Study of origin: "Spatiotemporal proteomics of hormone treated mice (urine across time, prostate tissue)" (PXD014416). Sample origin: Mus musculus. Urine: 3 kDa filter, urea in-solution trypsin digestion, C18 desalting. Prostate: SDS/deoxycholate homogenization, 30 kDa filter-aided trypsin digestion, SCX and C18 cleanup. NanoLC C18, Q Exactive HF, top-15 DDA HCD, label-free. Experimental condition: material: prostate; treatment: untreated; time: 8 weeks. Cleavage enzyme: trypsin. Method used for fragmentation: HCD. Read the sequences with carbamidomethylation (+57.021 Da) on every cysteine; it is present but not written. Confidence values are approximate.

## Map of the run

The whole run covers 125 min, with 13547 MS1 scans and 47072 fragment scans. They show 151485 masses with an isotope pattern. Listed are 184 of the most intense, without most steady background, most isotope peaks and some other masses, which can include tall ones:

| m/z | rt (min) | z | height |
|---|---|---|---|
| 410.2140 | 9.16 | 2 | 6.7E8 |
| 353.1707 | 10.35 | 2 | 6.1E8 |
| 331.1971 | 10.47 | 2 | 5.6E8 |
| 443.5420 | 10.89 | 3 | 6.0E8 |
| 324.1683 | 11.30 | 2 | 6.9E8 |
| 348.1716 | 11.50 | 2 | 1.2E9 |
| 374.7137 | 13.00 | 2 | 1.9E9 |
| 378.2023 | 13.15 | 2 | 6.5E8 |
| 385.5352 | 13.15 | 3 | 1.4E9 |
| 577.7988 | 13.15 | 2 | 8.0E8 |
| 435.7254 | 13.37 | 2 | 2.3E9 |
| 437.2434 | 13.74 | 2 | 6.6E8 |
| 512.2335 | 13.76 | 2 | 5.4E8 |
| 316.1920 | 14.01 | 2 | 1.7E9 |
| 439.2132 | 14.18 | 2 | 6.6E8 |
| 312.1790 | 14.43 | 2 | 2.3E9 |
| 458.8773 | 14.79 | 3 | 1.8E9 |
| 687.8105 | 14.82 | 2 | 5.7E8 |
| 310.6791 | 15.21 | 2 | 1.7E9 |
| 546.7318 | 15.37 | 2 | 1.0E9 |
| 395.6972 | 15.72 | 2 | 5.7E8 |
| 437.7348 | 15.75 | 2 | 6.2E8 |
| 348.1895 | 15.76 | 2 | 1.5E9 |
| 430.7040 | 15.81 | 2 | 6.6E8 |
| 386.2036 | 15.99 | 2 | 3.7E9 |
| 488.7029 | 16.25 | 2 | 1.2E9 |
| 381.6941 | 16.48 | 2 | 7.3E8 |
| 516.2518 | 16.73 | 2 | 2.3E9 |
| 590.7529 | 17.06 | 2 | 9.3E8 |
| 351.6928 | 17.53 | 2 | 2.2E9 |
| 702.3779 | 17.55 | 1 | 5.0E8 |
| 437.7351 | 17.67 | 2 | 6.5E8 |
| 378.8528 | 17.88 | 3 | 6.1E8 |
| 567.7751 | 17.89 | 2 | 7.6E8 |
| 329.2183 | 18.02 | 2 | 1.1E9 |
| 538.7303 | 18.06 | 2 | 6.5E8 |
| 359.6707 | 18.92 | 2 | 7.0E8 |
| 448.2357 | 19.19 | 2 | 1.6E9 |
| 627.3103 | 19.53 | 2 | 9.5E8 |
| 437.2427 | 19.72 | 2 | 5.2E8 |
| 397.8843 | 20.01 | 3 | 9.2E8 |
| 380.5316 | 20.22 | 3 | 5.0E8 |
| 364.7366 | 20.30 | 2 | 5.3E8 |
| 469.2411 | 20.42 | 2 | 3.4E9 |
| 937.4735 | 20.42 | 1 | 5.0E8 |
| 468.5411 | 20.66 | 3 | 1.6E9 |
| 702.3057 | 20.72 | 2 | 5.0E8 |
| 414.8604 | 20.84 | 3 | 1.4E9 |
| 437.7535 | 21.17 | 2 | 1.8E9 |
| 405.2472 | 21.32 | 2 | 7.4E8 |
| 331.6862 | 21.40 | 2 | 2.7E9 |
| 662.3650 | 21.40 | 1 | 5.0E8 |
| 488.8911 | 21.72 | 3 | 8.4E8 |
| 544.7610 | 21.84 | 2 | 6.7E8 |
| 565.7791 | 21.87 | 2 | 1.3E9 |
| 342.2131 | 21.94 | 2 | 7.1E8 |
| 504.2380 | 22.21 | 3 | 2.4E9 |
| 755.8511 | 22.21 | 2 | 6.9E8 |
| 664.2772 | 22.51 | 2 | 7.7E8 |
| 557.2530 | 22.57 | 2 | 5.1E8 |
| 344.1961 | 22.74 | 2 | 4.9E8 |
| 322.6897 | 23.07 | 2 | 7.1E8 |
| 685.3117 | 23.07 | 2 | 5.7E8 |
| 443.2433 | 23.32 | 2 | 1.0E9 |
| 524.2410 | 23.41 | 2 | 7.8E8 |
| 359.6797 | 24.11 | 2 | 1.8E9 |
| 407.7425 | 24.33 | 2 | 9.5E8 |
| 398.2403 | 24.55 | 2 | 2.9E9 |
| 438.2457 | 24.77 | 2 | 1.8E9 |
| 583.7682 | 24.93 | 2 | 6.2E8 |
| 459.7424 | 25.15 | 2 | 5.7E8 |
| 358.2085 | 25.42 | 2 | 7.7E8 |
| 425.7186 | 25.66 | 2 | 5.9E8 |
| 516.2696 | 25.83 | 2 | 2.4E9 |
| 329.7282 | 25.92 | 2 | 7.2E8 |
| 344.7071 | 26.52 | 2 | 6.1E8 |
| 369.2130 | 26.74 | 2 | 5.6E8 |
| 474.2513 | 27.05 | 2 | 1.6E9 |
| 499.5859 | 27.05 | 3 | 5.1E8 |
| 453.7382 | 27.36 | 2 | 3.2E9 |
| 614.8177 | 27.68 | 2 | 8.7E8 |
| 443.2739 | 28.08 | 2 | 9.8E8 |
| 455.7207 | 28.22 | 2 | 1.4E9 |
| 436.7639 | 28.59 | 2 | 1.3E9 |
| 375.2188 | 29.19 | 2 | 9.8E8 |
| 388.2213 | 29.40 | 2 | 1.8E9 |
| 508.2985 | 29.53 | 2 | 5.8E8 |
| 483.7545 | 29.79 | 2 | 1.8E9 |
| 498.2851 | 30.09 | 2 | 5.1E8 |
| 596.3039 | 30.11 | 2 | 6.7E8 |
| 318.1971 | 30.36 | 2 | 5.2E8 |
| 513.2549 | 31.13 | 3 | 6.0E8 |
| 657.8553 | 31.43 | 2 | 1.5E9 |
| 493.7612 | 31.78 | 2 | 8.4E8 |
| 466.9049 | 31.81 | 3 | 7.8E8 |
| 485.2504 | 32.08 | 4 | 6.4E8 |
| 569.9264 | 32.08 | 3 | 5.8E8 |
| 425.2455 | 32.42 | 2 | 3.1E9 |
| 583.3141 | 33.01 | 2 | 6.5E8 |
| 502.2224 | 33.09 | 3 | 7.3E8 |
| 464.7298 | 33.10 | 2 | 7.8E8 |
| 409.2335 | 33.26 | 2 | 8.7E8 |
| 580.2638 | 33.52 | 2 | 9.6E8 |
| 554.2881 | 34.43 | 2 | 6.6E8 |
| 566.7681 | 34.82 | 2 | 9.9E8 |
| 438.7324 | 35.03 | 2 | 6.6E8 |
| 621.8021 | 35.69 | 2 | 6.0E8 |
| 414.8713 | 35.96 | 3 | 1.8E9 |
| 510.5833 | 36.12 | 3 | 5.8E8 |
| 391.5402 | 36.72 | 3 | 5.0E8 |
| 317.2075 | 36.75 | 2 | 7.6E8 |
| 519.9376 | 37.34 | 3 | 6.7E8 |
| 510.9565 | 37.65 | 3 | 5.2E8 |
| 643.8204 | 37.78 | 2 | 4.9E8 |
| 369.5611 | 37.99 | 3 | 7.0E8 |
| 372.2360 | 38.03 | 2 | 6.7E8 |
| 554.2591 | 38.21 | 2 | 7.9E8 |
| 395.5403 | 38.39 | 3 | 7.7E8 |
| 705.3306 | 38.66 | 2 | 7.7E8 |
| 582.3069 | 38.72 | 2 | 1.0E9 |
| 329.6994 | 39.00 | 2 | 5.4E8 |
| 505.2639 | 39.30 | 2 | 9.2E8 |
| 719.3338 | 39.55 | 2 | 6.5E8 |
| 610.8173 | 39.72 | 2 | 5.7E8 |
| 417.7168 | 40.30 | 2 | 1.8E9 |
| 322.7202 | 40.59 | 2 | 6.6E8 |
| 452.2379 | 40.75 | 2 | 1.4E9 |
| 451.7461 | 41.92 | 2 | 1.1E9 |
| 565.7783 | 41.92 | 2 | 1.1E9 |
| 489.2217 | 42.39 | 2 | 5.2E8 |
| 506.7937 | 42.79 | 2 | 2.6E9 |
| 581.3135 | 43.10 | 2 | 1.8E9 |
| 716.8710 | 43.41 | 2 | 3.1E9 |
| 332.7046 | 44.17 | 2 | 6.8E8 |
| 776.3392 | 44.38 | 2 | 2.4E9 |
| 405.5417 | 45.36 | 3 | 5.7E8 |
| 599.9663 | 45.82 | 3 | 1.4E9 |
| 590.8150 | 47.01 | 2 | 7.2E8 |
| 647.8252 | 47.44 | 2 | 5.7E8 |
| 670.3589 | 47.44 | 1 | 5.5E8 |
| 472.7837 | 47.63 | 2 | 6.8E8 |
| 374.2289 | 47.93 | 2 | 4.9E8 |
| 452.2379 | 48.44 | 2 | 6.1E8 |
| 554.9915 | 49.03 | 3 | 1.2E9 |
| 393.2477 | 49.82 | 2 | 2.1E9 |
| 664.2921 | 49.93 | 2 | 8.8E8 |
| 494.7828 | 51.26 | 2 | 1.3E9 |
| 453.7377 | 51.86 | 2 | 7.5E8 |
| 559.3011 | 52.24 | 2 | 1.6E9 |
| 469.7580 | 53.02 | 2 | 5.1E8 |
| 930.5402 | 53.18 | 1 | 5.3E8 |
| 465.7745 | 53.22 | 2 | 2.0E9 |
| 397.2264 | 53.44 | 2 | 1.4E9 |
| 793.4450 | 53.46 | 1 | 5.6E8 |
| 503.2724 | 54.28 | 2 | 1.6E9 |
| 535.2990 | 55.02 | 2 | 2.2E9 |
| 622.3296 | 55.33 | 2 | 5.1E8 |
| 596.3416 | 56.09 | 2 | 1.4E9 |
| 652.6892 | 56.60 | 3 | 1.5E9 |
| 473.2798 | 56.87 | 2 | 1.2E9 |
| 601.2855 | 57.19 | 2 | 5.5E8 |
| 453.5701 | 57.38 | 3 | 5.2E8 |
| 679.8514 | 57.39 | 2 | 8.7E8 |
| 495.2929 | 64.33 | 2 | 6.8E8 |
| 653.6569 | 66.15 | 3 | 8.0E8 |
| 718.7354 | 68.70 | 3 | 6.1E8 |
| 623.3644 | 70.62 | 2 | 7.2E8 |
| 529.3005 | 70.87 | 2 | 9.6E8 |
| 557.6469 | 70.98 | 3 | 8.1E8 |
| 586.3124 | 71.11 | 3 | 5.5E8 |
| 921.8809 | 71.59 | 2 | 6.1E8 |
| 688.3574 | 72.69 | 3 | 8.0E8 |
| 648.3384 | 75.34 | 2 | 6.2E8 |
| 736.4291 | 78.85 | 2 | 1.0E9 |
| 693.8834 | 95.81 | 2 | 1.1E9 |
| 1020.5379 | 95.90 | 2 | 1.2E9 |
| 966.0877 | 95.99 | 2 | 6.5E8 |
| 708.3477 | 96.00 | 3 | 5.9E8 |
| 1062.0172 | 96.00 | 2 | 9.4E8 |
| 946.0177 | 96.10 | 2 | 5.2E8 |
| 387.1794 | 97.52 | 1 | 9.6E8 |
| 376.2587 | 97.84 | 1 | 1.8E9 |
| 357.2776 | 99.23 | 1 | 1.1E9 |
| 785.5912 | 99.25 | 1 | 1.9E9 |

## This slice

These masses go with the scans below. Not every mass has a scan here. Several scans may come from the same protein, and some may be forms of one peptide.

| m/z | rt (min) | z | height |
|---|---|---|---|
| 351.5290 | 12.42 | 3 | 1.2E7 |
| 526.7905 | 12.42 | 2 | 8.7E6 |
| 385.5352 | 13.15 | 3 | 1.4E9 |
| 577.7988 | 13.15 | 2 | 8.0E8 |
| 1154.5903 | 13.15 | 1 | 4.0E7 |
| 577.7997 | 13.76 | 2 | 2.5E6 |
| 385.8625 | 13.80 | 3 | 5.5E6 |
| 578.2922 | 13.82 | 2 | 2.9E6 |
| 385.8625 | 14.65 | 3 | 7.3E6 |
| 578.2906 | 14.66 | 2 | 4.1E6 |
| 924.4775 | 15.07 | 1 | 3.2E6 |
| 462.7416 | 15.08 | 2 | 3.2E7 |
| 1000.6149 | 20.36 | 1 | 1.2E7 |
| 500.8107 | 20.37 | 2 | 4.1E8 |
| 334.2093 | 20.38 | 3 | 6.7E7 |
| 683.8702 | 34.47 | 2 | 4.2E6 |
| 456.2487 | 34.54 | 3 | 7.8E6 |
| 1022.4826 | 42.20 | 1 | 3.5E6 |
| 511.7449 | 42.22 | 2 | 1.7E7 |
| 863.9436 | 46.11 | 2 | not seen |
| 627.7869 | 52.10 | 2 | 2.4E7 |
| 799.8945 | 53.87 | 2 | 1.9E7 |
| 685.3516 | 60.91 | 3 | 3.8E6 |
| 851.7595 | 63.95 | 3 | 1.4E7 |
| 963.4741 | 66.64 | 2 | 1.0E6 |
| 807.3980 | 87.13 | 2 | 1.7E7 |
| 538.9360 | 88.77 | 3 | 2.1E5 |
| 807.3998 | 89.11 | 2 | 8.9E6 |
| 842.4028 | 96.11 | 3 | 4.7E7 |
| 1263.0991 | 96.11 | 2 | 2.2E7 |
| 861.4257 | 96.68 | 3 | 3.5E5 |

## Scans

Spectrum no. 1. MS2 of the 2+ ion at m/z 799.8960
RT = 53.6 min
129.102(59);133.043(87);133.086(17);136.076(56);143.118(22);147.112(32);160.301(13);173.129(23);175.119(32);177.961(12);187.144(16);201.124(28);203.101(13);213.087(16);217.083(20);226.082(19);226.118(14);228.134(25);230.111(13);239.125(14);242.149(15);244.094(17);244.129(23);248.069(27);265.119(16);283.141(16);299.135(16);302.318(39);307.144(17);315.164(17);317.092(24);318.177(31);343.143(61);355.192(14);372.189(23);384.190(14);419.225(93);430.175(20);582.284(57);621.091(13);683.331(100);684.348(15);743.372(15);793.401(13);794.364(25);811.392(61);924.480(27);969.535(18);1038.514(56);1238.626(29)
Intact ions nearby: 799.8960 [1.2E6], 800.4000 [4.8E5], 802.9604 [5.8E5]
Peak labels:
m/z 129.102: y1-18
m/z 133.043: immonium C(cam)
m/z 136.076: immonium Y
m/z 147.112: y1
m/z 173.129: a2
m/z 201.124: b2
m/z 228.134: int. LN
m/z 230.111: int. QT
m/z 242.149: int. LQ
m/z 244.129: y2-17
m/z 248.069: int. SC
m/z 265.119: int. TY
m/z 315.164: int. SLN
m/z 318.177: y3
m/z 343.143: b3-18
m/z 419.225: y4
m/z 430.175: b4-18
m/z 582.284: y5
m/z 683.331: y6
m/z 794.364: y7-17
m/z 811.392: y7
m/z 924.480: y8
m/z 1038.514: y9
m/z 1238.626: y11
Potential peptides:
#1 ISCSLNLQTYTGNK | 99%
Protein: Protein-glutamine gamma-glutamyltransferase 4 (Tgm4, Q8BZH1)

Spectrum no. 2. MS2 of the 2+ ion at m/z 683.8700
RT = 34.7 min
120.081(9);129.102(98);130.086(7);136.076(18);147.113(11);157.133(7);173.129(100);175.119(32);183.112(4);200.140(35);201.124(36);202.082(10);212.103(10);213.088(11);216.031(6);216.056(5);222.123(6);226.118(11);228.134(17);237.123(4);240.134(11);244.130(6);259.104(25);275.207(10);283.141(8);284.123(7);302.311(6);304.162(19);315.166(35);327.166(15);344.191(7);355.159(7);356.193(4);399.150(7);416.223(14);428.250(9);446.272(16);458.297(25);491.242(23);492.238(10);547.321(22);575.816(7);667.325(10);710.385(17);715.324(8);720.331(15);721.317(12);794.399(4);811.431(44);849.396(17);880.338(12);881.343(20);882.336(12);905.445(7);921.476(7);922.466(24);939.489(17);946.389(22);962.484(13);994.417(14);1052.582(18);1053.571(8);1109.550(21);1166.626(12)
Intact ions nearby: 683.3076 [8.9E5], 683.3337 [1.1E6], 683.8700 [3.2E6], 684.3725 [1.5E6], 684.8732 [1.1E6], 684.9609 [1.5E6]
Peak labels:
m/z 129.102: y1-18
m/z 130.086: y1-17
m/z 136.076: immonium Y
m/z 147.113: y1
m/z 173.129: a2
m/z 183.112: b2-18
m/z 201.124: b2
m/z 275.207: y2
m/z 315.166: b3
m/z 356.193: int. NLQ
m/z 428.250: b4
m/z 446.272: y4
m/z 547.321: y5
m/z 710.385: y6
m/z 794.399: y7-17
m/z 811.431: y7
m/z 921.476: b8
m/z 922.466: y8-17
m/z 939.489: y8
m/z 1052.582: y9
m/z 1166.626: y10
Potential peptides:
#1 SLNLQTYTGNKK | 99%
Protein: Protein-glutamine gamma-glutamyltransferase 4 (Tgm4, Q8BZH1)

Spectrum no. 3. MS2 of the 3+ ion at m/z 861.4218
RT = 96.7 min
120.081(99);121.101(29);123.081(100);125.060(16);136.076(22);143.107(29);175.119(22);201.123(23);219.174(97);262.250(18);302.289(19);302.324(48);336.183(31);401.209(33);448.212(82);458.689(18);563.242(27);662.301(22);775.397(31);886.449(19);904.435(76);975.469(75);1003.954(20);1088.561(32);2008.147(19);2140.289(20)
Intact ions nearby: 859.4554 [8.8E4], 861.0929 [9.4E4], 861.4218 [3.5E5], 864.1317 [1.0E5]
Peak labels:
m/z 120.081: immonium F
m/z 175.119: y1
m/z 448.212: y4
m/z 563.242: y5
m/z 662.301: y6
m/z 775.397: y7
m/z 904.435: y8
m/z 975.469: y9
m/z 1088.561: y10
Potential peptides:
#1 LGM(ox)VDDEMVIGGFIIAEIVDSGER picked at isotope +1 | 45%
#2 LGMVDDEM(ox)VIGGFIIAEIVDSGER picked at isotope +1 | 45%
The doubt is over which residue is modified.
Protein: Protein-glutamine gamma-glutamyltransferase 4 (Tgm4, Q8BZH1)

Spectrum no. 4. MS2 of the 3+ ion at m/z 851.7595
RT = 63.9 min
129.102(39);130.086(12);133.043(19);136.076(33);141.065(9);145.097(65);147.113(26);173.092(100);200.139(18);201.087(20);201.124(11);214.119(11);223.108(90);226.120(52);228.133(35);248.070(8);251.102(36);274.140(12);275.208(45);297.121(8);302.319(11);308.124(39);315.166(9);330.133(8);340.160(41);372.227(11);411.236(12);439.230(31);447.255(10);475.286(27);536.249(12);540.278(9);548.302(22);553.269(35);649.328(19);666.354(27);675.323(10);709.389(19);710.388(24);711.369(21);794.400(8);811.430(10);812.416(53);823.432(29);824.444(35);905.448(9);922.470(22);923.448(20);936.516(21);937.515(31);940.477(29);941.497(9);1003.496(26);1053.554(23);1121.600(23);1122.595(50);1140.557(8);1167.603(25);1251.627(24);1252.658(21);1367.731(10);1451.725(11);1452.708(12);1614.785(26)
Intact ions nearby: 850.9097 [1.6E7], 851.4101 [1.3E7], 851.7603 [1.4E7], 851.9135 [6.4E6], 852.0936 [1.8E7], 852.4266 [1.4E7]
Peak labels:
m/z 129.102: y1-18
m/z 130.086: y1-17
m/z 133.043: immonium C(cam)
m/z 136.076: immonium Y
m/z 145.097: a2
m/z 147.113: y1
m/z 173.092: b2
m/z 274.140: b3
m/z 275.208: y2
m/z 315.166: int. NIS
m/z 340.160: int. PQN
m/z 372.227: y3-18
m/z 439.230: int. PQNV
m/z 447.255: y4
m/z 548.302: y5
m/z 553.269: int. PQNVN
m/z 666.354: int. PQNVNI
m/z 711.369: y6
m/z 794.400: y7-18
m/z 812.416: y7
m/z 922.470: b9-17
m/z 923.448: y8-17
m/z 940.477: y8
m/z 1053.554: y9
m/z 1140.557: y20^2
m/z 1167.603: y10
m/z 1367.731: y12
m/z 1614.785: y14
Potential peptides:
#1 TATPQNVNISCSLNLQTYTGN(deam)KK | 98%
Protein: Protein-glutamine gamma-glutamyltransferase 4 (Tgm4, Q8BZH1)

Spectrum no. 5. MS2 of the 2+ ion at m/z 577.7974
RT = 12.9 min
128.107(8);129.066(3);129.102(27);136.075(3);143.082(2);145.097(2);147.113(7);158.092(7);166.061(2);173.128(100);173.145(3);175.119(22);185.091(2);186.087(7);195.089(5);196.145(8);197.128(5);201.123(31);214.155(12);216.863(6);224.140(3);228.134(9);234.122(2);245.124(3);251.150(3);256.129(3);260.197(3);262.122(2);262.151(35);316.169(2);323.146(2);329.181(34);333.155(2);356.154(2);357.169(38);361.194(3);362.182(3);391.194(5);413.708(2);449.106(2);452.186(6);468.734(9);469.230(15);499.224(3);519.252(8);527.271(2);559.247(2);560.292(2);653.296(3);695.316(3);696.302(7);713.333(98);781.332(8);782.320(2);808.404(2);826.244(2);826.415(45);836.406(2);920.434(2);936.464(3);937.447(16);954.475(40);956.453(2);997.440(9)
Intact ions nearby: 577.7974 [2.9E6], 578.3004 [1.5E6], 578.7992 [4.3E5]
Peak labels:
m/z 158.092: y1-17
m/z 173.128: a2
m/z 175.119: y1
m/z 186.087: int. GQ
m/z 195.089: int. HG
m/z 201.123: b2
m/z 228.134: int. VQ
m/z 245.124: y2-17
m/z 251.150: int. IH
m/z 262.151: y2
m/z 323.146: int. HGQ
m/z 329.181: b3
m/z 357.169: y6^2
m/z 391.194: y3
m/z 413.708: y7^2
m/z 452.186: int. HGQE
m/z 468.734: y8-18^2
m/z 469.230: y8-17^2
m/z 519.252: y4
m/z 527.271: y9^2
m/z 559.247: y5-17
m/z 695.316: y6-18
m/z 696.302: y6-17
m/z 713.333: y6
m/z 808.404: y7-18
m/z 826.415: y7
m/z 936.464: y8-18
m/z 937.447: y8-17
m/z 954.475: y8
Potential peptides:
#1 TVQIHGQESR | 99%
Protein: Protein-glutamine gamma-glutamyltransferase 4 (Tgm4, Q8BZH1)

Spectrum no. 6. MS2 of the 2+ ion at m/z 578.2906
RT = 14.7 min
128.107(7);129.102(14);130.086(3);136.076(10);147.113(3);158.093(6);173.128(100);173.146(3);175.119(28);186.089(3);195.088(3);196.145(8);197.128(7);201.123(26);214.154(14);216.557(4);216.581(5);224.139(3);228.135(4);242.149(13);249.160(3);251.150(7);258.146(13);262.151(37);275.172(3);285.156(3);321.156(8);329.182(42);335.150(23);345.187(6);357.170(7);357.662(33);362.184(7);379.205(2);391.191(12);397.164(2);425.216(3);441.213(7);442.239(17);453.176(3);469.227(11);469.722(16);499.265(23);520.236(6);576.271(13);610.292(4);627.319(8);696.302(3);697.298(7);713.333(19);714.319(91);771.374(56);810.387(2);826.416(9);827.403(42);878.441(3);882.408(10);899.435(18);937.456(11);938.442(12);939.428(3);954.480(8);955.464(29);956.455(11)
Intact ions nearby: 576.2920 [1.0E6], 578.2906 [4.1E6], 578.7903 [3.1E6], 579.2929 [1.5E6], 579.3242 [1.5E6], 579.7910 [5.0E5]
Relative to scan 5, this peptide measures about 0.99 Da heavier. Shared peaks include scan 5's b2, b3, y1, y2 and y3. Moved by the same mass, divided by the ion's charge: scan 5's y4 to 520.236, y6 to 714.319, y6^2 to 357.662, y7 to 827.403, y8 to 955.464.
Peak labels:
m/z 158.093: y1-17
m/z 173.128: a2
m/z 175.119: y1
m/z 195.088: int. HG
m/z 201.123: b2
m/z 214.154: int. QI-28
m/z 228.135: int. VQ
m/z 242.149: int. QI
m/z 251.150: int. IH
m/z 262.151: y2
m/z 329.182: b3
m/z 357.662: y6^2
m/z 391.191: y3
m/z 453.176: int. HGQ(deam)E
m/z 469.227: y8-18^2
m/z 469.722: y8-17^2
m/z 520.236: y4
m/z 696.302: y6-18
m/z 714.319: y6
m/z 827.403: y7
m/z 937.456: y8-18
m/z 955.464: y8
Potential peptides:
#1 TVQIHGQ(deam)ESR | 90%
Protein: Protein-glutamine gamma-glutamyltransferase 4 (Tgm4, Q8BZH1)

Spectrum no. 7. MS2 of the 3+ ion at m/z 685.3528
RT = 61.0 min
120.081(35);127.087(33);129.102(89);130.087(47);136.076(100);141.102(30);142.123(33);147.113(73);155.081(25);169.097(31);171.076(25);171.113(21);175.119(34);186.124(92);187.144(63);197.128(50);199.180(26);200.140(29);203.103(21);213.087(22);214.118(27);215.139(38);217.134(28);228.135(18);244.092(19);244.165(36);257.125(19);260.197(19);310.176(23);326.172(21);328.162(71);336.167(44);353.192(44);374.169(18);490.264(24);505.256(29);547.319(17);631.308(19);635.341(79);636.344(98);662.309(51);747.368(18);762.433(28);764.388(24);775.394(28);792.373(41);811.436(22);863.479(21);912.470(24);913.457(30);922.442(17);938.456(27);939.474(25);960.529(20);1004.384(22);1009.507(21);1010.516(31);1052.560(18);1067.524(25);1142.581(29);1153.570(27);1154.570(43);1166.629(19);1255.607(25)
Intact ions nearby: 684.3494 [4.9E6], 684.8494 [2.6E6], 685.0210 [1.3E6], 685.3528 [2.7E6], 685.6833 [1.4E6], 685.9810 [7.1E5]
Compared with scan 2, the neutral mass is about 687.31 Da heavier. The peaks in common include scan 2's y1, y5, y7, y8, y9 and y10.
Peak labels:
m/z 129.102: y1-18
m/z 130.087: y1-17
m/z 136.076: immonium Y
m/z 147.113: y1
m/z 186.124: a2
m/z 214.118: b2
m/z 328.162: b3
m/z 547.319: y5
m/z 811.436: y7
m/z 939.474: y8
m/z 1052.560: y9
m/z 1166.629: y10
Potential peptides:
#1 NVNISCSLNLQTYTGNKK | 90%
Protein: Protein-glutamine gamma-glutamyltransferase 4 (Tgm4, Q8BZH1)

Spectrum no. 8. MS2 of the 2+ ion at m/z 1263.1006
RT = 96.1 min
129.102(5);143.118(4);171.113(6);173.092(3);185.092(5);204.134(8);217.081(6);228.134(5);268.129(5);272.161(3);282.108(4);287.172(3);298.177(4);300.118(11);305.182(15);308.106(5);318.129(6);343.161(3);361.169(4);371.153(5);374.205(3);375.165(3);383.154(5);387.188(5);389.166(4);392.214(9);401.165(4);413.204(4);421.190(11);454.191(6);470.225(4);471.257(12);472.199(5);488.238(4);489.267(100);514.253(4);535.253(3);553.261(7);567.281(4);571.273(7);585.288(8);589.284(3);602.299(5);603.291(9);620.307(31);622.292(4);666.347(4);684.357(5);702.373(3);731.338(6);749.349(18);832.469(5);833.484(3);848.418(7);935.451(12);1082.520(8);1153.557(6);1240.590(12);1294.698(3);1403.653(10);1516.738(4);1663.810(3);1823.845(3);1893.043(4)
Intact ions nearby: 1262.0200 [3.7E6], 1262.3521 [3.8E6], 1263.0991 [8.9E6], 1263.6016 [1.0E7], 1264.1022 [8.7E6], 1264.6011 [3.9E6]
Peak labels:
m/z 129.102: y1-18
m/z 143.118: a2
m/z 171.113: b2
m/z 173.092: int. AT
m/z 185.092: int. PS
m/z 204.134: y2
m/z 217.081: int. TD
m/z 272.161: b3
m/z 287.172: y3-18
m/z 300.118: int. TDT-18
m/z 305.182: y3
m/z 308.106: int. CF
m/z 318.129: int. TDT
m/z 343.161: int. PSTG
m/z 374.205: y4-18
m/z 387.188: b4
m/z 389.166: int. ATDT
m/z 392.214: y4
m/z 421.190: int. LCF
m/z 470.225: b5-18
m/z 471.257: y5-18
m/z 488.238: b5
m/z 489.267: y5
m/z 571.273: b6-18
m/z 589.284: b6
m/z 602.299: y6-18
m/z 620.307: y6
m/z 684.357: b7-18
m/z 702.373: b7
m/z 731.338: y7-18
m/z 749.349: y7
m/z 848.418: y8
m/z 935.451: y9
m/z 1082.520: y10
m/z 1153.557: y11
m/z 1240.590: y12
m/z 1403.653: y13
m/z 1516.738: y14
m/z 1663.810: y15
m/z 1823.845: y16
Potential peptides:
#1 VATDTTLCFLYSAFSVEMPSTGK | 99%
Protein: Protein-glutamine gamma-glutamyltransferase 4 (Tgm4, Q8BZH1)

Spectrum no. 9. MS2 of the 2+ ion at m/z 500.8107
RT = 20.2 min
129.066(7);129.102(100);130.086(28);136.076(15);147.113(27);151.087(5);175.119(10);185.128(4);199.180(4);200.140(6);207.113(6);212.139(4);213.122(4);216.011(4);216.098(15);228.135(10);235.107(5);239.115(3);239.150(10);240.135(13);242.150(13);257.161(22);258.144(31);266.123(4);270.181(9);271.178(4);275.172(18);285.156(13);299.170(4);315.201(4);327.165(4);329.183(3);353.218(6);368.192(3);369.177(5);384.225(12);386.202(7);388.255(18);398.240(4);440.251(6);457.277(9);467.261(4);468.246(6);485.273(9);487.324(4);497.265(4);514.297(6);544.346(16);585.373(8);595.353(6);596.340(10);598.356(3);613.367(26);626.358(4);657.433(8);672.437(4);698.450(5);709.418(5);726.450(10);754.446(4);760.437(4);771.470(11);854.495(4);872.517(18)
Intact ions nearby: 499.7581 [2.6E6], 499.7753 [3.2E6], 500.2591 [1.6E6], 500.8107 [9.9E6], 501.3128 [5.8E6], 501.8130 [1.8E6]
Peak labels:
m/z 129.102: y1-18
m/z 130.086: y1-17
m/z 147.113: y1
m/z 200.140: int. NL-28
m/z 212.139: b2-18
m/z 213.122: b2-17
m/z 216.098: int. TN
m/z 228.135: int. NL
m/z 242.150: int. IQ
m/z 257.161: y2-18
m/z 258.144: y2-17
m/z 270.181: int. LGV
m/z 275.172: y2
m/z 285.156: int. NLG
m/z 327.165: b3-17
m/z 329.183: int. TNL
m/z 384.225: int. NLGV
m/z 386.202: int. TNLG
m/z 388.255: y3
m/z 398.240: int. GVIQ
m/z 440.251: b4-17
m/z 457.277: b4
m/z 487.324: y4
m/z 514.297: b5
m/z 544.346: y5
m/z 585.373: a6
m/z 595.353: b6-18
m/z 596.340: b6-17
m/z 613.367: b6
m/z 657.433: y6
m/z 709.418: b7-17
m/z 726.450: b7
m/z 754.446: y7-17
m/z 771.470: y7
m/z 872.517: y8
Potential peptides:
#1 KTNLGVIQK | 99%
Protein: Protein-glutamine gamma-glutamyltransferase 4 (Tgm4, Q8BZH1)

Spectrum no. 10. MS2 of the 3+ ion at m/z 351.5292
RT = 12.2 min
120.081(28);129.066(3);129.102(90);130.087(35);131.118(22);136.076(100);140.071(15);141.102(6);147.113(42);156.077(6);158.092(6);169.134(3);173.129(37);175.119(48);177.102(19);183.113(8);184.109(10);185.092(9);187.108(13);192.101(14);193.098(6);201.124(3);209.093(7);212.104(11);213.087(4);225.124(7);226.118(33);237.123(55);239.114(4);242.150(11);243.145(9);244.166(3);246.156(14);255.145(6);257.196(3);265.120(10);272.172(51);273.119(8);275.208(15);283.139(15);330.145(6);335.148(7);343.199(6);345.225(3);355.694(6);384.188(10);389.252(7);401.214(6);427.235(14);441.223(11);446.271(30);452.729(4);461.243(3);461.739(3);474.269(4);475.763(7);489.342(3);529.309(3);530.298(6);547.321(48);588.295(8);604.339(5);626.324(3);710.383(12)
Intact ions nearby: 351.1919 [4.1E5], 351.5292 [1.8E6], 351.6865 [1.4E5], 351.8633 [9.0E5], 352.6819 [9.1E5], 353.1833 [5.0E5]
Against scan 2, this peptide measures about 314.16 Da lighter. Shared peaks include scan 2's y1, y2, y4, y5 and y6.
Peak labels:
m/z 129.102: y1-18
m/z 130.087: y1-17
m/z 136.076: immonium Y
m/z 147.113: y1
m/z 225.124: b2-17
m/z 242.150: b2
m/z 257.196: y2-18
m/z 273.119: int. TGN
m/z 275.208: y2
m/z 343.199: b3
m/z 355.694: y6^2
m/z 389.252: y3
m/z 401.214: int. TGNK
m/z 446.271: y4
m/z 461.243: y8-18^2
m/z 461.739: y8-17^2
m/z 529.309: y5-18
m/z 530.298: y5-17
m/z 547.321: y5
m/z 710.383: y6
Potential peptides:
#1 LQTYTGNKK | 99%
Protein: Protein-glutamine gamma-glutamyltransferase 4 (Tgm4, Q8BZH1)

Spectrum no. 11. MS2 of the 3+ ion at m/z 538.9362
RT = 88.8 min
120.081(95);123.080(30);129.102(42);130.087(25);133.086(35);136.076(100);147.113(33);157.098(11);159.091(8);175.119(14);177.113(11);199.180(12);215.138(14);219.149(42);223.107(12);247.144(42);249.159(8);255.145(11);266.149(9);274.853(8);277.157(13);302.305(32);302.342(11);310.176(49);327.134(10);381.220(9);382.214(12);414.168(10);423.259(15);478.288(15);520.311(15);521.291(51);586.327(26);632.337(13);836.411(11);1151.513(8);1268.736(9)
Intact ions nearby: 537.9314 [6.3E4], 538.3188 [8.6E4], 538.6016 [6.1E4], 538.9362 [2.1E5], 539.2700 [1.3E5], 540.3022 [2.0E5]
Peak labels:
m/z 120.081: immonium F
m/z 129.102: y1-18
m/z 130.087: y1-17
m/z 136.076: immonium Y
m/z 147.113: y1
m/z 215.138: int. LT
m/z 219.149: a2
m/z 247.144: b2
m/z 249.159: int. YI-28
m/z 277.157: int. YI
m/z 310.176: y2
m/z 327.134: int. YY
m/z 414.168: int. SYY
m/z 423.259: y3
m/z 586.327: y4
m/z 836.411: y6
Potential peptides:
#1 VFLTMDASYYIYK picked at isotope +1 | 99%
Protein: Protein-glutamine gamma-glutamyltransferase 4 (Tgm4, Q8BZH1)

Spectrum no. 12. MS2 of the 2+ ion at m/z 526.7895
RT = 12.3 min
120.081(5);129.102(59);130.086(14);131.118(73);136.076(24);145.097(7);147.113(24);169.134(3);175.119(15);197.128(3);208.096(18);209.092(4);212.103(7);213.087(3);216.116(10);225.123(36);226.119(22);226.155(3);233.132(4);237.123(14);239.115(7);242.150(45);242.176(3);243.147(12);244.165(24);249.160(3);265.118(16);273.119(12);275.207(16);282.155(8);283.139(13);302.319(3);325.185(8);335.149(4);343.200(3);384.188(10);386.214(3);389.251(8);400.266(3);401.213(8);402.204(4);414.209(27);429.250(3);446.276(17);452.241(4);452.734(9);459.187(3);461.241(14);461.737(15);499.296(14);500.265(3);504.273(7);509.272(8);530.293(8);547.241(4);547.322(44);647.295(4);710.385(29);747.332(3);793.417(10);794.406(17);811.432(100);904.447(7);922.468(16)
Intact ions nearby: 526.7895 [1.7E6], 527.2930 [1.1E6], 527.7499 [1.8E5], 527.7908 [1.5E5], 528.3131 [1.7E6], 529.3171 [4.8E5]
The same neutral mass as scan 10, at another charge and at about the same time. Shared peaks include scan 10's b2, b3, y1, y2, y3, y4, y5 and y6.
Peak labels:
m/z 129.102: y1-18
m/z 130.086: y1-17
m/z 136.076: immonium Y
m/z 147.113: y1
m/z 225.123: b2-17
m/z 237.123: int. TY-28
m/z 242.150: b2
m/z 243.147: int. NK
m/z 265.118: int. TY
m/z 273.119: int. TGN
m/z 275.207: y2
m/z 325.185: b3-18
m/z 343.200: b3
m/z 389.251: y3
m/z 401.213: int. TGNK
m/z 429.250: y4-17
m/z 446.276: y4
m/z 461.241: y8-18^2
m/z 461.737: y8-17^2
m/z 530.293: y5-17
m/z 547.322: y5
m/z 710.385: y6
m/z 793.417: y7-18
m/z 794.406: y7-17
m/z 811.432: y7
m/z 922.468: y8-17
Potential peptides:
#1 LQTYTGNKK | 99%
Protein: Protein-glutamine gamma-glutamyltransferase 4 (Tgm4, Q8BZH1)

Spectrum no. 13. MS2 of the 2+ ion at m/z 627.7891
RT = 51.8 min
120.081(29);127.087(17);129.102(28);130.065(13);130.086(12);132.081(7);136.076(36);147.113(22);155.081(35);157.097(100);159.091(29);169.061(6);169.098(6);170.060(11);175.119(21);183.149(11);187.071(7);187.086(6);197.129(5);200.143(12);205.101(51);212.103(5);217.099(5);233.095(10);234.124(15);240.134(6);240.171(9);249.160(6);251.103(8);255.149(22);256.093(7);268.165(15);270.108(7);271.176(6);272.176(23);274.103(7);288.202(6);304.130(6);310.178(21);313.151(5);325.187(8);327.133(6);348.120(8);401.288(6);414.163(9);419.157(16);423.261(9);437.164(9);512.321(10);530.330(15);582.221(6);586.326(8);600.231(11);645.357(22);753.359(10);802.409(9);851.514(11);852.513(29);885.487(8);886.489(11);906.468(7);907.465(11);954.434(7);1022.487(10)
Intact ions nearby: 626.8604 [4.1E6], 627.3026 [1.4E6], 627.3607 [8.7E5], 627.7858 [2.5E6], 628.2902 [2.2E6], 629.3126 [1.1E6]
Peak labels:
m/z 129.102: y1-18
m/z 130.086: y1-17
m/z 136.076: immonium Y
m/z 147.113: y1
m/z 205.101: a2
m/z 233.095: b2
m/z 256.093: int. DAS-18
m/z 274.103: int. DAS
m/z 310.178: y2
m/z 348.120: b3
m/z 414.163: int. SYY
m/z 419.157: b4
m/z 423.261: y3
m/z 586.326: y4
m/z 907.465: y7
m/z 1022.487: y8
Potential peptides:
#1 TMDASYYIYK | 99%
Protein: Protein-glutamine gamma-glutamyltransferase 4 (Tgm4, Q8BZH1)

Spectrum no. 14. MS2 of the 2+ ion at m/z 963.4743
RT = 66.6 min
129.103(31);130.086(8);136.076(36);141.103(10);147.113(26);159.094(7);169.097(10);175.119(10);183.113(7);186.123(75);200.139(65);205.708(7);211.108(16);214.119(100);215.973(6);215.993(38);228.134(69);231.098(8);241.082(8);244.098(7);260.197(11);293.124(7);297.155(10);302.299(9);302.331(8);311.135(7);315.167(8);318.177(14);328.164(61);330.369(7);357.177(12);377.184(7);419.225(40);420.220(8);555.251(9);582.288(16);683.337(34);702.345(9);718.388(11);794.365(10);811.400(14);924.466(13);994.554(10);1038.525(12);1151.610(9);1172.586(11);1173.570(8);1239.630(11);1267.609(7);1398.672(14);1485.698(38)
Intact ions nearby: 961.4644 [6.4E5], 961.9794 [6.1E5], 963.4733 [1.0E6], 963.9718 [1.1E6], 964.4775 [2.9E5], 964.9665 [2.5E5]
Relative to scan 7, the neutral mass is about 128.10 Da lighter. Shared peaks include that scan's b2, b3 and y1. Shifted by that mass: scan 7's y5 to 419.225 (y4 here), y7 to 683.337 (y6 here), y9 to 924.466 (y8 here), y10 to 1038.525 (y9 here).
Peak labels:
m/z 129.103: y1-18
m/z 130.086: y1-17
m/z 136.076: immonium Y
m/z 147.113: y1
m/z 186.123: a2
m/z 200.139: int. NI-28
m/z 214.119: b2
m/z 228.134: int. NI
m/z 297.155: int. NIS-18
m/z 311.135: b3-17
m/z 315.167: int. NIS
m/z 318.177: y3
m/z 328.164: b3
m/z 419.225: y4
m/z 582.288: y5
m/z 683.337: y6
m/z 794.365: y7-17
m/z 811.400: y7
m/z 924.466: y8
m/z 1038.525: y9
m/z 1151.610: y10
m/z 1398.672: y12
m/z 1485.698: y13
Potential peptides:
#1 NVNISCSLNLQTYTGNK | 99%
Protein: Protein-glutamine gamma-glutamyltransferase 4 (Tgm4, Q8BZH1)

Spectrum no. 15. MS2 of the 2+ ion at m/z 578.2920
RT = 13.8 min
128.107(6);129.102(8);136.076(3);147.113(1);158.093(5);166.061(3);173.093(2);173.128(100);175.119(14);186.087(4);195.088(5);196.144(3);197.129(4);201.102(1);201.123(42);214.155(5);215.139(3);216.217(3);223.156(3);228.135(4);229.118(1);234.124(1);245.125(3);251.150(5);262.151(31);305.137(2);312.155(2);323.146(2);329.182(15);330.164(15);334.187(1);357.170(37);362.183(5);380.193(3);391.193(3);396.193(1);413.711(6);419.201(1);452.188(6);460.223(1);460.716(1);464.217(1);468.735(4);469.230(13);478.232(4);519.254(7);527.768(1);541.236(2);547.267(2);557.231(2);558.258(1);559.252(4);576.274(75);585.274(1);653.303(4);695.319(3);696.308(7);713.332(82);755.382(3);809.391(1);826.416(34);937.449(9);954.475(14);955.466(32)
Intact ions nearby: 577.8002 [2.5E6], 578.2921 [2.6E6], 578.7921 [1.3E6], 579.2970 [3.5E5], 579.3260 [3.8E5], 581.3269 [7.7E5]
The same precursor as scan 6. A modification may sit on another residue here, which would move the fragments between the two sites. Recurring here: scan 6's b2, y1, y2, y3 and y8.
Peak labels:
m/z 158.093: y1-17
m/z 173.128: a2
m/z 175.119: y1
m/z 186.087: int. GQ
m/z 195.088: int. HG
m/z 201.123: b2
m/z 223.156: int. IH-28
m/z 229.118: int. VQ(deam)
m/z 245.125: y2-17
m/z 251.150: int. IH
m/z 262.151: y2
m/z 312.155: b3-18
m/z 323.146: int. HGQ
m/z 330.164: b3
m/z 357.170: y6^2
m/z 380.193: int. Q(deam)IH
m/z 391.193: y3
m/z 413.711: y7^2
m/z 452.188: int. HGQE
m/z 469.230: y8-18^2
m/z 478.232: y8^2
m/z 519.254: y4
m/z 527.768: y9^2
m/z 558.258: y5-18
m/z 559.252: y5-17
m/z 576.274: y5
m/z 695.319: y6-18
m/z 696.308: y6-17
m/z 713.332: y6
m/z 809.391: y7-17
m/z 826.416: y7
m/z 937.449: y8-18
m/z 955.466: y8
Potential peptides:
#1 TVQ(deam)IHGQESR | 99%
Protein: Protein-glutamine gamma-glutamyltransferase 4 (Tgm4, Q8BZH1)

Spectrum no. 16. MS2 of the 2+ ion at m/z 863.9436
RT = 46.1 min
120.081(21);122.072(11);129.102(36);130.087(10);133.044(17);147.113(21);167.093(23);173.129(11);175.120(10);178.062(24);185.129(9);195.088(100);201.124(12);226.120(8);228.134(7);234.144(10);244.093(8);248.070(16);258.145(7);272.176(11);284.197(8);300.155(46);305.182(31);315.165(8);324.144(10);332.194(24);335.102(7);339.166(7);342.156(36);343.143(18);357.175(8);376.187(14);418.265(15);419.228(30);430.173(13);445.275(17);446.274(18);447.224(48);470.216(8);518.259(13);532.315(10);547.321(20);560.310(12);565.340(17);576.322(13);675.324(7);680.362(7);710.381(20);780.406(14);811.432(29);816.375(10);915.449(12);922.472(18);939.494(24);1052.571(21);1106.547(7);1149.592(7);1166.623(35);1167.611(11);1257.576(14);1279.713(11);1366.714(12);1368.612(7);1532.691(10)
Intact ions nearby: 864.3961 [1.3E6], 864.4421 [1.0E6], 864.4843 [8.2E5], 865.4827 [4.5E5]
Relative to scan 1, this peptide measures about 128.10 Da heavier. Shared peaks include that scan's b2 and y1. Shifted by that mass: scan 1's y3 to 446.274 (y4 here), y4 to 547.321 (y5 here), y5 to 710.381 (y6 here), y6 to 811.432 (y7 here), y7 to 939.494 (y8 here).
Peak labels:
m/z 129.102: y1-18
m/z 130.087: y1-17
m/z 133.044: immonium C(cam)
m/z 147.113: y1
m/z 173.129: a2
m/z 201.124: b2
m/z 315.165: int. SLN
m/z 335.102: int. SCS
m/z 343.143: b3-18
m/z 430.173: b4-18
m/z 446.274: y4
m/z 547.321: y5
m/z 675.324: b6
m/z 710.381: y6
m/z 811.432: y7
m/z 922.472: y8-17
m/z 939.494: y8
m/z 1052.571: y9
m/z 1149.592: y10-17
m/z 1166.623: y10
m/z 1279.713: y11
m/z 1366.714: y12
Potential peptides:
#1 ISCSLNLQTYTGNKK | 99%
Protein: Protein-glutamine gamma-glutamyltransferase 4 (Tgm4, Q8BZH1)

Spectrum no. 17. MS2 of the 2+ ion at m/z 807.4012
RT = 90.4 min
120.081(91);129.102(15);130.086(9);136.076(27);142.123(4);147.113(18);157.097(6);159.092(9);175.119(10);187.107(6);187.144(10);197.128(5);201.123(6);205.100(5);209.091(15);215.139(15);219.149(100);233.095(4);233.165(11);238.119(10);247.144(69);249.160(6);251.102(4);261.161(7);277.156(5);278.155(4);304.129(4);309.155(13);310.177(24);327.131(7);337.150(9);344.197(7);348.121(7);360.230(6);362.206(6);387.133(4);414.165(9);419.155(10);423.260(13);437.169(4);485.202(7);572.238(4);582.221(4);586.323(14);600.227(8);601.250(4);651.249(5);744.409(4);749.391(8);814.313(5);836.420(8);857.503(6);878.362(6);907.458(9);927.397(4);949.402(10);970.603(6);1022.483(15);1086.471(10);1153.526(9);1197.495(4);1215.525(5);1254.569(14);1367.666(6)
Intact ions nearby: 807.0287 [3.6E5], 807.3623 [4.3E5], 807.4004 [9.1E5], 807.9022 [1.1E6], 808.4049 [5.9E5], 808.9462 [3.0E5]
Compared with scan 13, this peptide measures about 359.22 Da heavier. The peaks in common include that scan's y1, y2, y3, y4, y7 and y8.
Peak labels:
m/z 120.081: immonium F
m/z 129.102: y1-18
m/z 130.086: y1-17
m/z 136.076: immonium Y
m/z 147.113: y1
m/z 187.144: int. LT-28
m/z 197.128: int. LT-18
m/z 205.100: int. TM-28
m/z 215.139: int. LT
m/z 219.149: a2
m/z 233.095: int. TM
m/z 233.165: int. FL-28
m/z 247.144: b2
m/z 249.160: int. YI-28
m/z 251.102: int. SY
m/z 261.161: int. FL
m/z 277.156: int. YI
m/z 310.177: y2
m/z 344.197: int. FLT-18
m/z 348.121: int. TMD
m/z 360.230: b3
m/z 362.206: int. FLT
m/z 414.165: int. SYY
m/z 423.260: y3
m/z 437.169: int. DASY
m/z 485.202: int. ASYY
m/z 586.323: y4
m/z 749.391: y5
m/z 836.420: y6
m/z 907.458: y7
m/z 1022.483: y8
m/z 1153.526: y9
m/z 1254.569: y10
m/z 1367.666: y11
Potential peptides:
#1 VFLTMDASYYIYK | 99%
Protein: Protein-glutamine gamma-glutamyltransferase 4 (Tgm4, Q8BZH1)

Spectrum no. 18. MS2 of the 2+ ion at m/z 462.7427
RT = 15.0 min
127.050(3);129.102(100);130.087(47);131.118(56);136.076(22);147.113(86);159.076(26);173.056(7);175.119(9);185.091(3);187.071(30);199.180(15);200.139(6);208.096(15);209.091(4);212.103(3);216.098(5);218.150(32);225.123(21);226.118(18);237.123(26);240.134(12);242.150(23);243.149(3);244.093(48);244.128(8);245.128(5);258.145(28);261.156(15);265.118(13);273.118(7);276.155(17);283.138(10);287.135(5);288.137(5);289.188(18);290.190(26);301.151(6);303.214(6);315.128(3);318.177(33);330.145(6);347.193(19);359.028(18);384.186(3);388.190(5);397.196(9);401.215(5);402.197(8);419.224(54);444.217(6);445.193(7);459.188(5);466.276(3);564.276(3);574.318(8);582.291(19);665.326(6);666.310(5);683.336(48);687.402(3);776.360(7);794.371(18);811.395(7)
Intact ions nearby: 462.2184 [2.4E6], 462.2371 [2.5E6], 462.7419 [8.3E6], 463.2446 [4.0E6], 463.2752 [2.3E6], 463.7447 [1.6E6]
Compared with scan 12, the neutral mass is about 128.09 Da lighter. The peaks in common include that scan's b2 and y1. Shifted by that mass: that scan's y3 to 261.156 (y2 here), y4 to 318.177 (y3 here), y5 to 419.224 (y4 here), y6 to 582.291 (y5 here), y7 to 683.336 (y6 here).
Peak labels:
m/z 129.102: y1-18
m/z 130.087: y1-17
m/z 136.076: immonium Y
m/z 147.113: y1
m/z 159.076: int. TG
m/z 225.123: b2-17
m/z 237.123: int. TY-28
m/z 242.150: b2
m/z 244.128: y2-17
m/z 261.156: y2
m/z 265.118: int. TY
m/z 273.118: int. TGN
m/z 301.151: y3-17
m/z 318.177: y3
m/z 397.196: y7-18^2
m/z 401.215: y4-18
m/z 402.197: y4-17
m/z 419.224: y4
m/z 564.276: y5-18
m/z 582.291: y5
m/z 665.326: y6-18
m/z 666.310: y6-17
m/z 683.336: y6
m/z 794.371: y7-17
m/z 811.395: y7
Potential peptides:
#1 LQTYTGNK | 99%
Protein: Protein-glutamine gamma-glutamyltransferase 4 (Tgm4, Q8BZH1)

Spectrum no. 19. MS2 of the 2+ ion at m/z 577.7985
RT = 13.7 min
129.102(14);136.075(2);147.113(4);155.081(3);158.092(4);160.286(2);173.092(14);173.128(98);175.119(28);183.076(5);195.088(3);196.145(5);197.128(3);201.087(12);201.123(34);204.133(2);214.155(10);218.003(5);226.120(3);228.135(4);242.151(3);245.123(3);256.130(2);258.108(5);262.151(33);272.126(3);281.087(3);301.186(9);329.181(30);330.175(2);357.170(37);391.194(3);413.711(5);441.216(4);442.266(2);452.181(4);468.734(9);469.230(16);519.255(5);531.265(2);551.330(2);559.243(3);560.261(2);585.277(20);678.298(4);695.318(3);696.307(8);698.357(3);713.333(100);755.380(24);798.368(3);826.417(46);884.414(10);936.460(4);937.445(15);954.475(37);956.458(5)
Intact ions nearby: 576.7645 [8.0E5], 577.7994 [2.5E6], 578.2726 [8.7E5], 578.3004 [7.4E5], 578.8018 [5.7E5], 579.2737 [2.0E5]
Same precursor as scan 5. Recurring here: scan 5's y2, y3, y4, y6, y6^2, y7, y7^2 and y8.
Peak labels:
m/z 158.092: y1-17
m/z 173.128: a2
m/z 175.119: y1
m/z 195.088: int. HG
m/z 201.123: b2
m/z 214.155: int. QI-28
m/z 228.135: int. VQ
m/z 242.151: int. QI
m/z 245.123: y2-17
m/z 258.108: int. QE
m/z 262.151: y2
m/z 301.186: a3
m/z 329.181: b3
m/z 357.170: y6^2
m/z 391.194: y3
m/z 413.711: y7^2
m/z 442.266: b4
m/z 468.734: y8-18^2
m/z 469.230: y8-17^2
m/z 519.255: y4
m/z 559.243: y5-17
m/z 695.318: y6-18
m/z 696.307: y6-17
m/z 713.333: y6
m/z 826.417: y7
m/z 936.460: y8-18
m/z 937.445: y8-17
m/z 954.475: y8
Potential peptides:
#1 TVQIHGQESR | 99%
Protein: Protein-glutamine gamma-glutamyltransferase 4 (Tgm4, Q8BZH1)

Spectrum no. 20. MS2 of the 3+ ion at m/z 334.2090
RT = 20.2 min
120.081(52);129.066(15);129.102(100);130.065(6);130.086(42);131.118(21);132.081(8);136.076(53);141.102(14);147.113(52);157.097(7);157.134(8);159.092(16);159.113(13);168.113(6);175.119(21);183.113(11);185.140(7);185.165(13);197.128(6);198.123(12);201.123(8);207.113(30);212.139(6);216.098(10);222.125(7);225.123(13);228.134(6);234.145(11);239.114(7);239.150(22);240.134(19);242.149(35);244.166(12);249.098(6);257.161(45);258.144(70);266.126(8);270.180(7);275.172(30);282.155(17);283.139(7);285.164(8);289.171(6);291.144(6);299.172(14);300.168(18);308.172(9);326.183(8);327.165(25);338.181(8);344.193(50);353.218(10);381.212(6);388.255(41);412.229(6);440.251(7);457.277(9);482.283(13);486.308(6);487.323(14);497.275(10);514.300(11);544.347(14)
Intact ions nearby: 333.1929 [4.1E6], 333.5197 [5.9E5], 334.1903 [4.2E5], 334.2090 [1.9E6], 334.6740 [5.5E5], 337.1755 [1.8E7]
The same neutral mass as scan 9, at another charge and at about the same time. The peaks in common include that scan's b4, b5, y1, y2, y3, y4 and y5.
Peak labels:
m/z 129.102: y1-18
m/z 130.086: y1-17
m/z 147.113: y1
m/z 212.139: b2-18
m/z 244.166: y4^2
m/z 257.161: y2-18
m/z 258.144: y2-17
m/z 270.180: int. LGV
m/z 275.172: y2
m/z 326.183: b3-18
m/z 327.165: b3-17
m/z 344.193: b3
m/z 388.255: y3
m/z 440.251: b4-17
m/z 457.277: b4
m/z 487.323: y4
m/z 497.275: b5-17
m/z 514.300: b5
m/z 544.347: y5
Potential peptides:
#1 KTNLGVIQK | 99%
Protein: Protein-glutamine gamma-glutamyltransferase 4 (Tgm4, Q8BZH1)

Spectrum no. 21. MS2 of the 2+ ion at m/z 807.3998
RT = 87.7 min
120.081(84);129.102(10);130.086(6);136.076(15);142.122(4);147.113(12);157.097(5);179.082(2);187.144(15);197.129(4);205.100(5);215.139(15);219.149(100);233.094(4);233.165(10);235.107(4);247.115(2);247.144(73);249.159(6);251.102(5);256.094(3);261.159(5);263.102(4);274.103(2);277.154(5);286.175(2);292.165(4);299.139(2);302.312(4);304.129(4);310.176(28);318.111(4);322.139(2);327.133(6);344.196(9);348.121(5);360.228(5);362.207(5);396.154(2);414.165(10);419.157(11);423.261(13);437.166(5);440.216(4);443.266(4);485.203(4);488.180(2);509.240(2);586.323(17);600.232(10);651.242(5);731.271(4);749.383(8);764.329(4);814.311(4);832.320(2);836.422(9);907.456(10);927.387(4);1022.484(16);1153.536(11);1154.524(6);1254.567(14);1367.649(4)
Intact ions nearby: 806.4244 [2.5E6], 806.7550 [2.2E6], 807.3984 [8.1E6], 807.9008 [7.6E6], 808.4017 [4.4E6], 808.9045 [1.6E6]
The same precursor as scan 17, but 3 min earlier. The peaks in common include scan 17's y3, y4, y5, y6, y7, y8, y10 and y11.
Peak labels:
m/z 120.081: immonium F
m/z 129.102: y1-18
m/z 130.086: y1-17
m/z 136.076: immonium Y
m/z 147.113: y1
m/z 187.144: int. LT-28
m/z 197.129: int. LT-18
m/z 205.100: int. TM-28
m/z 215.139: int. LT
m/z 219.149: a2
m/z 233.094: int. TM
m/z 233.165: int. FL-28
m/z 247.144: b2
m/z 249.159: int. YI-28
m/z 251.102: int. SY
m/z 256.094: int. DAS-18
m/z 261.159: int. FL
m/z 274.103: int. DAS
m/z 277.154: int. YI
m/z 292.165: y2-18
m/z 299.139: int. YY-28
m/z 304.129: int. ASY-18
m/z 310.176: y2
m/z 318.111: int. MDA
m/z 322.139: int. ASY
m/z 327.133: int. YY
m/z 344.196: int. FLT-18
m/z 348.121: int. TMD
m/z 360.228: b3
m/z 362.207: int. FLT
m/z 396.154: int. SYY-18
m/z 414.165: int. SYY
m/z 419.157: int. TMDA
m/z 423.261: y3
m/z 437.166: int. DASY
m/z 440.216: int. YYI
m/z 443.266: b4-18
m/z 485.203: int. ASYY
m/z 586.323: y4
m/z 749.383: y5
m/z 836.422: y6
m/z 907.456: y7
m/z 1022.484: y8
m/z 1254.567: y10
m/z 1367.649: y11
Potential peptides:
#1 VFLTMDASYYIYK | 99%
Protein: Protein-glutamine gamma-glutamyltransferase 4 (Tgm4, Q8BZH1)

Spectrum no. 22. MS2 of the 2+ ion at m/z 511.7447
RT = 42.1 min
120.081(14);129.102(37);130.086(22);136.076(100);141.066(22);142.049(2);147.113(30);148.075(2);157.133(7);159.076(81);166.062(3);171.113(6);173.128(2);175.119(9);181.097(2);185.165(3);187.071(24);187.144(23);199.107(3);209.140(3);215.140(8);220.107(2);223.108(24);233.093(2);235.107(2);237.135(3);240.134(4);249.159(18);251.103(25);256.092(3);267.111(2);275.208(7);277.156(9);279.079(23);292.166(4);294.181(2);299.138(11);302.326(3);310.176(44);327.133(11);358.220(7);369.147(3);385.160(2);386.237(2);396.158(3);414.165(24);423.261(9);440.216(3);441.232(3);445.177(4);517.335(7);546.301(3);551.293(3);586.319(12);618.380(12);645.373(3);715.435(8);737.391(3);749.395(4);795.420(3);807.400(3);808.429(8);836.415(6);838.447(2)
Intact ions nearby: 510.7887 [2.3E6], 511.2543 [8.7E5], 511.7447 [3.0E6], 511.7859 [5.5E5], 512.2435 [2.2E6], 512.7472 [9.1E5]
Against scan 13, the neutral mass is about 232.09 Da lighter. Recurring here: scan 13's y1, y2, y3 and y4. Shifted by that mass: that scan's b4 to 187.071 (b2 here).
Peak labels:
m/z 129.102: y1-18
m/z 130.086: y1-17
m/z 136.076: immonium Y
m/z 147.113: y1
m/z 159.076: a2
m/z 187.071: b2
m/z 223.108: int. SY-28
m/z 233.093: int. SY-18
m/z 249.159: int. YI-28
m/z 251.103: int. SY
m/z 256.092: b3-18
m/z 277.156: int. YI
m/z 292.166: y2-18
m/z 299.138: int. YY-28
m/z 310.176: y2
m/z 327.133: int. YY
m/z 396.158: int. SYY-18
m/z 414.165: int. SYY
m/z 423.261: y3
m/z 440.216: int. YYI
m/z 586.319: y4
m/z 749.395: y5
m/z 836.415: y6
Potential peptides:
#1 DASYYIYK | 99%
Protein: Protein-glutamine gamma-glutamyltransferase 4 (Tgm4, Q8BZH1)

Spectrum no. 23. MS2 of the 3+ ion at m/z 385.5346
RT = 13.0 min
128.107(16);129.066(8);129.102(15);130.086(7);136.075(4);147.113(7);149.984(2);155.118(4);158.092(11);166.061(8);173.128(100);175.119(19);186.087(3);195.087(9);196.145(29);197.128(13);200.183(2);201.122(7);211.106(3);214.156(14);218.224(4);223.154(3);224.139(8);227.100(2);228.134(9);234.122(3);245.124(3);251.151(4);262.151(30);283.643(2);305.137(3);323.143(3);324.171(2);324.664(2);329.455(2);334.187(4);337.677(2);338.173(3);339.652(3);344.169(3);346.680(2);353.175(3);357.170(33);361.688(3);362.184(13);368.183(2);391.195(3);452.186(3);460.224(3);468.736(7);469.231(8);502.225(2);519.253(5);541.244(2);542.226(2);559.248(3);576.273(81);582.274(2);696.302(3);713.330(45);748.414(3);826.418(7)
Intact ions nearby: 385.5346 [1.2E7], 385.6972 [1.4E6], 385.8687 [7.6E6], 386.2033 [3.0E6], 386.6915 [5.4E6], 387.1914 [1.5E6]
Same neutral mass as scan 19, in a different charge state. Shared peaks include that scan's b2, y1, y2, y3, y4, y6, y6^2 and y7.
Peak labels:
m/z 158.092: y1-17
m/z 173.128: a2
m/z 175.119: y1
m/z 186.087: int. GQ
m/z 195.087: int. HG
m/z 201.122: b2
m/z 223.154: int. IH-28
m/z 228.134: int. VQ
m/z 245.124: y2-17
m/z 251.151: int. IH
m/z 262.151: y2
m/z 357.170: y6^2
m/z 391.195: y3
m/z 452.186: int. HGQE
m/z 468.736: y8-18^2
m/z 469.231: y8-17^2
m/z 502.225: y4-17
m/z 519.253: y4
m/z 559.248: y5-17
m/z 576.273: y5
m/z 696.302: y6-17
m/z 713.330: y6
m/z 826.418: y7
Potential peptides:
#1 TVQIHGQESR | 99%
Protein: Protein-glutamine gamma-glutamyltransferase 4 (Tgm4, Q8BZH1)

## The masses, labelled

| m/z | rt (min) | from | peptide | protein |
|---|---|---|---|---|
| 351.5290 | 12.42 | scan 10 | LQTYTGNKK | Tgm4 |
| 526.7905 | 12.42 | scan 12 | LQTYTGNKK | Tgm4 |
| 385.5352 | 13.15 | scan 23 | TVQIHGQESR | Tgm4 |
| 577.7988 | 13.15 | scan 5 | TVQIHGQESR | Tgm4 |
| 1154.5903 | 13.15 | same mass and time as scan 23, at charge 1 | TVQIHGQESR | Tgm4 |
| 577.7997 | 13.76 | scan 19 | TVQIHGQESR | Tgm4 |
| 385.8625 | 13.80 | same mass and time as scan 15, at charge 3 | TVQ(deam)IHGQESR | Tgm4 |
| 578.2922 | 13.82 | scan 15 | TVQ(deam)IHGQESR | Tgm4 |
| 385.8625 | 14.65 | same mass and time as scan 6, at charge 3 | TVQIHGQ(deam)ESR | Tgm4 |
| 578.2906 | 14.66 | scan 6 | TVQIHGQ(deam)ESR | Tgm4 |
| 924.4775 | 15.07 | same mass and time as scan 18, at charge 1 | LQTYTGNK | Tgm4 |
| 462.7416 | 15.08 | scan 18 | LQTYTGNK | Tgm4 |
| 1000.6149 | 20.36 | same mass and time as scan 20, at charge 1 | KTNLGVIQK | Tgm4 |
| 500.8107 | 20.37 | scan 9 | KTNLGVIQK | Tgm4 |
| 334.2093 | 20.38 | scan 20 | KTNLGVIQK | Tgm4 |
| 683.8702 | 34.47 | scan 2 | SLNLQTYTGNKK | Tgm4 |
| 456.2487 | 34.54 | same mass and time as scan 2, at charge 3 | SLNLQTYTGNKK | Tgm4 |
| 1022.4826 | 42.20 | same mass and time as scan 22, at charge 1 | DASYYIYK | Tgm4 |
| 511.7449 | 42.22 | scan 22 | DASYYIYK | Tgm4 |
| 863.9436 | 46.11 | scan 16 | ISCSLNLQTYTGNKK | Tgm4 |
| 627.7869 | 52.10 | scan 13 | TMDASYYIYK | Tgm4 |
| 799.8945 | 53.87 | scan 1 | ISCSLNLQTYTGNK | Tgm4 |
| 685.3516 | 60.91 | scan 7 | NVNISCSLNLQTYTGNKK | Tgm4 |
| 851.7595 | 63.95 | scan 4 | TATPQNVNISCSLNLQTYTGN(deam)KK | Tgm4 |
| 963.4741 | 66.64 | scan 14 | NVNISCSLNLQTYTGNK | Tgm4 |
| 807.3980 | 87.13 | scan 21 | VFLTMDASYYIYK | Tgm4 |
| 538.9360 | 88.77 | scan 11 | VFLTMDASYYIYK picked at isotope +1 | Tgm4 |
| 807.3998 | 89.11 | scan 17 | VFLTMDASYYIYK | Tgm4 |
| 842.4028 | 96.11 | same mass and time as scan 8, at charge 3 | VATDTTLCFLYSAFSVEMPSTGK | Tgm4 |
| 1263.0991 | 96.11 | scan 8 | VATDTTLCFLYSAFSVEMPSTGK | Tgm4 |
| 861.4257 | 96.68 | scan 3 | LGM(ox)VDDEMVIGGFIIAEIVDSGER picked at isotope +1 (site uncertain) | Tgm4 |

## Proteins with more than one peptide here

- Scans 1, 2, 3, 4, 5, 6, 7, 8, 9, 10, 11, 12, 13, 14, 15, 16, 17, 18, 19, 20, 21, 22 and 23: 15 peptides of Protein-glutamine gamma-glutamyltransferase 4 (Tgm4, Q8BZH1). These scans cover residues 484-584 of its 670 residues.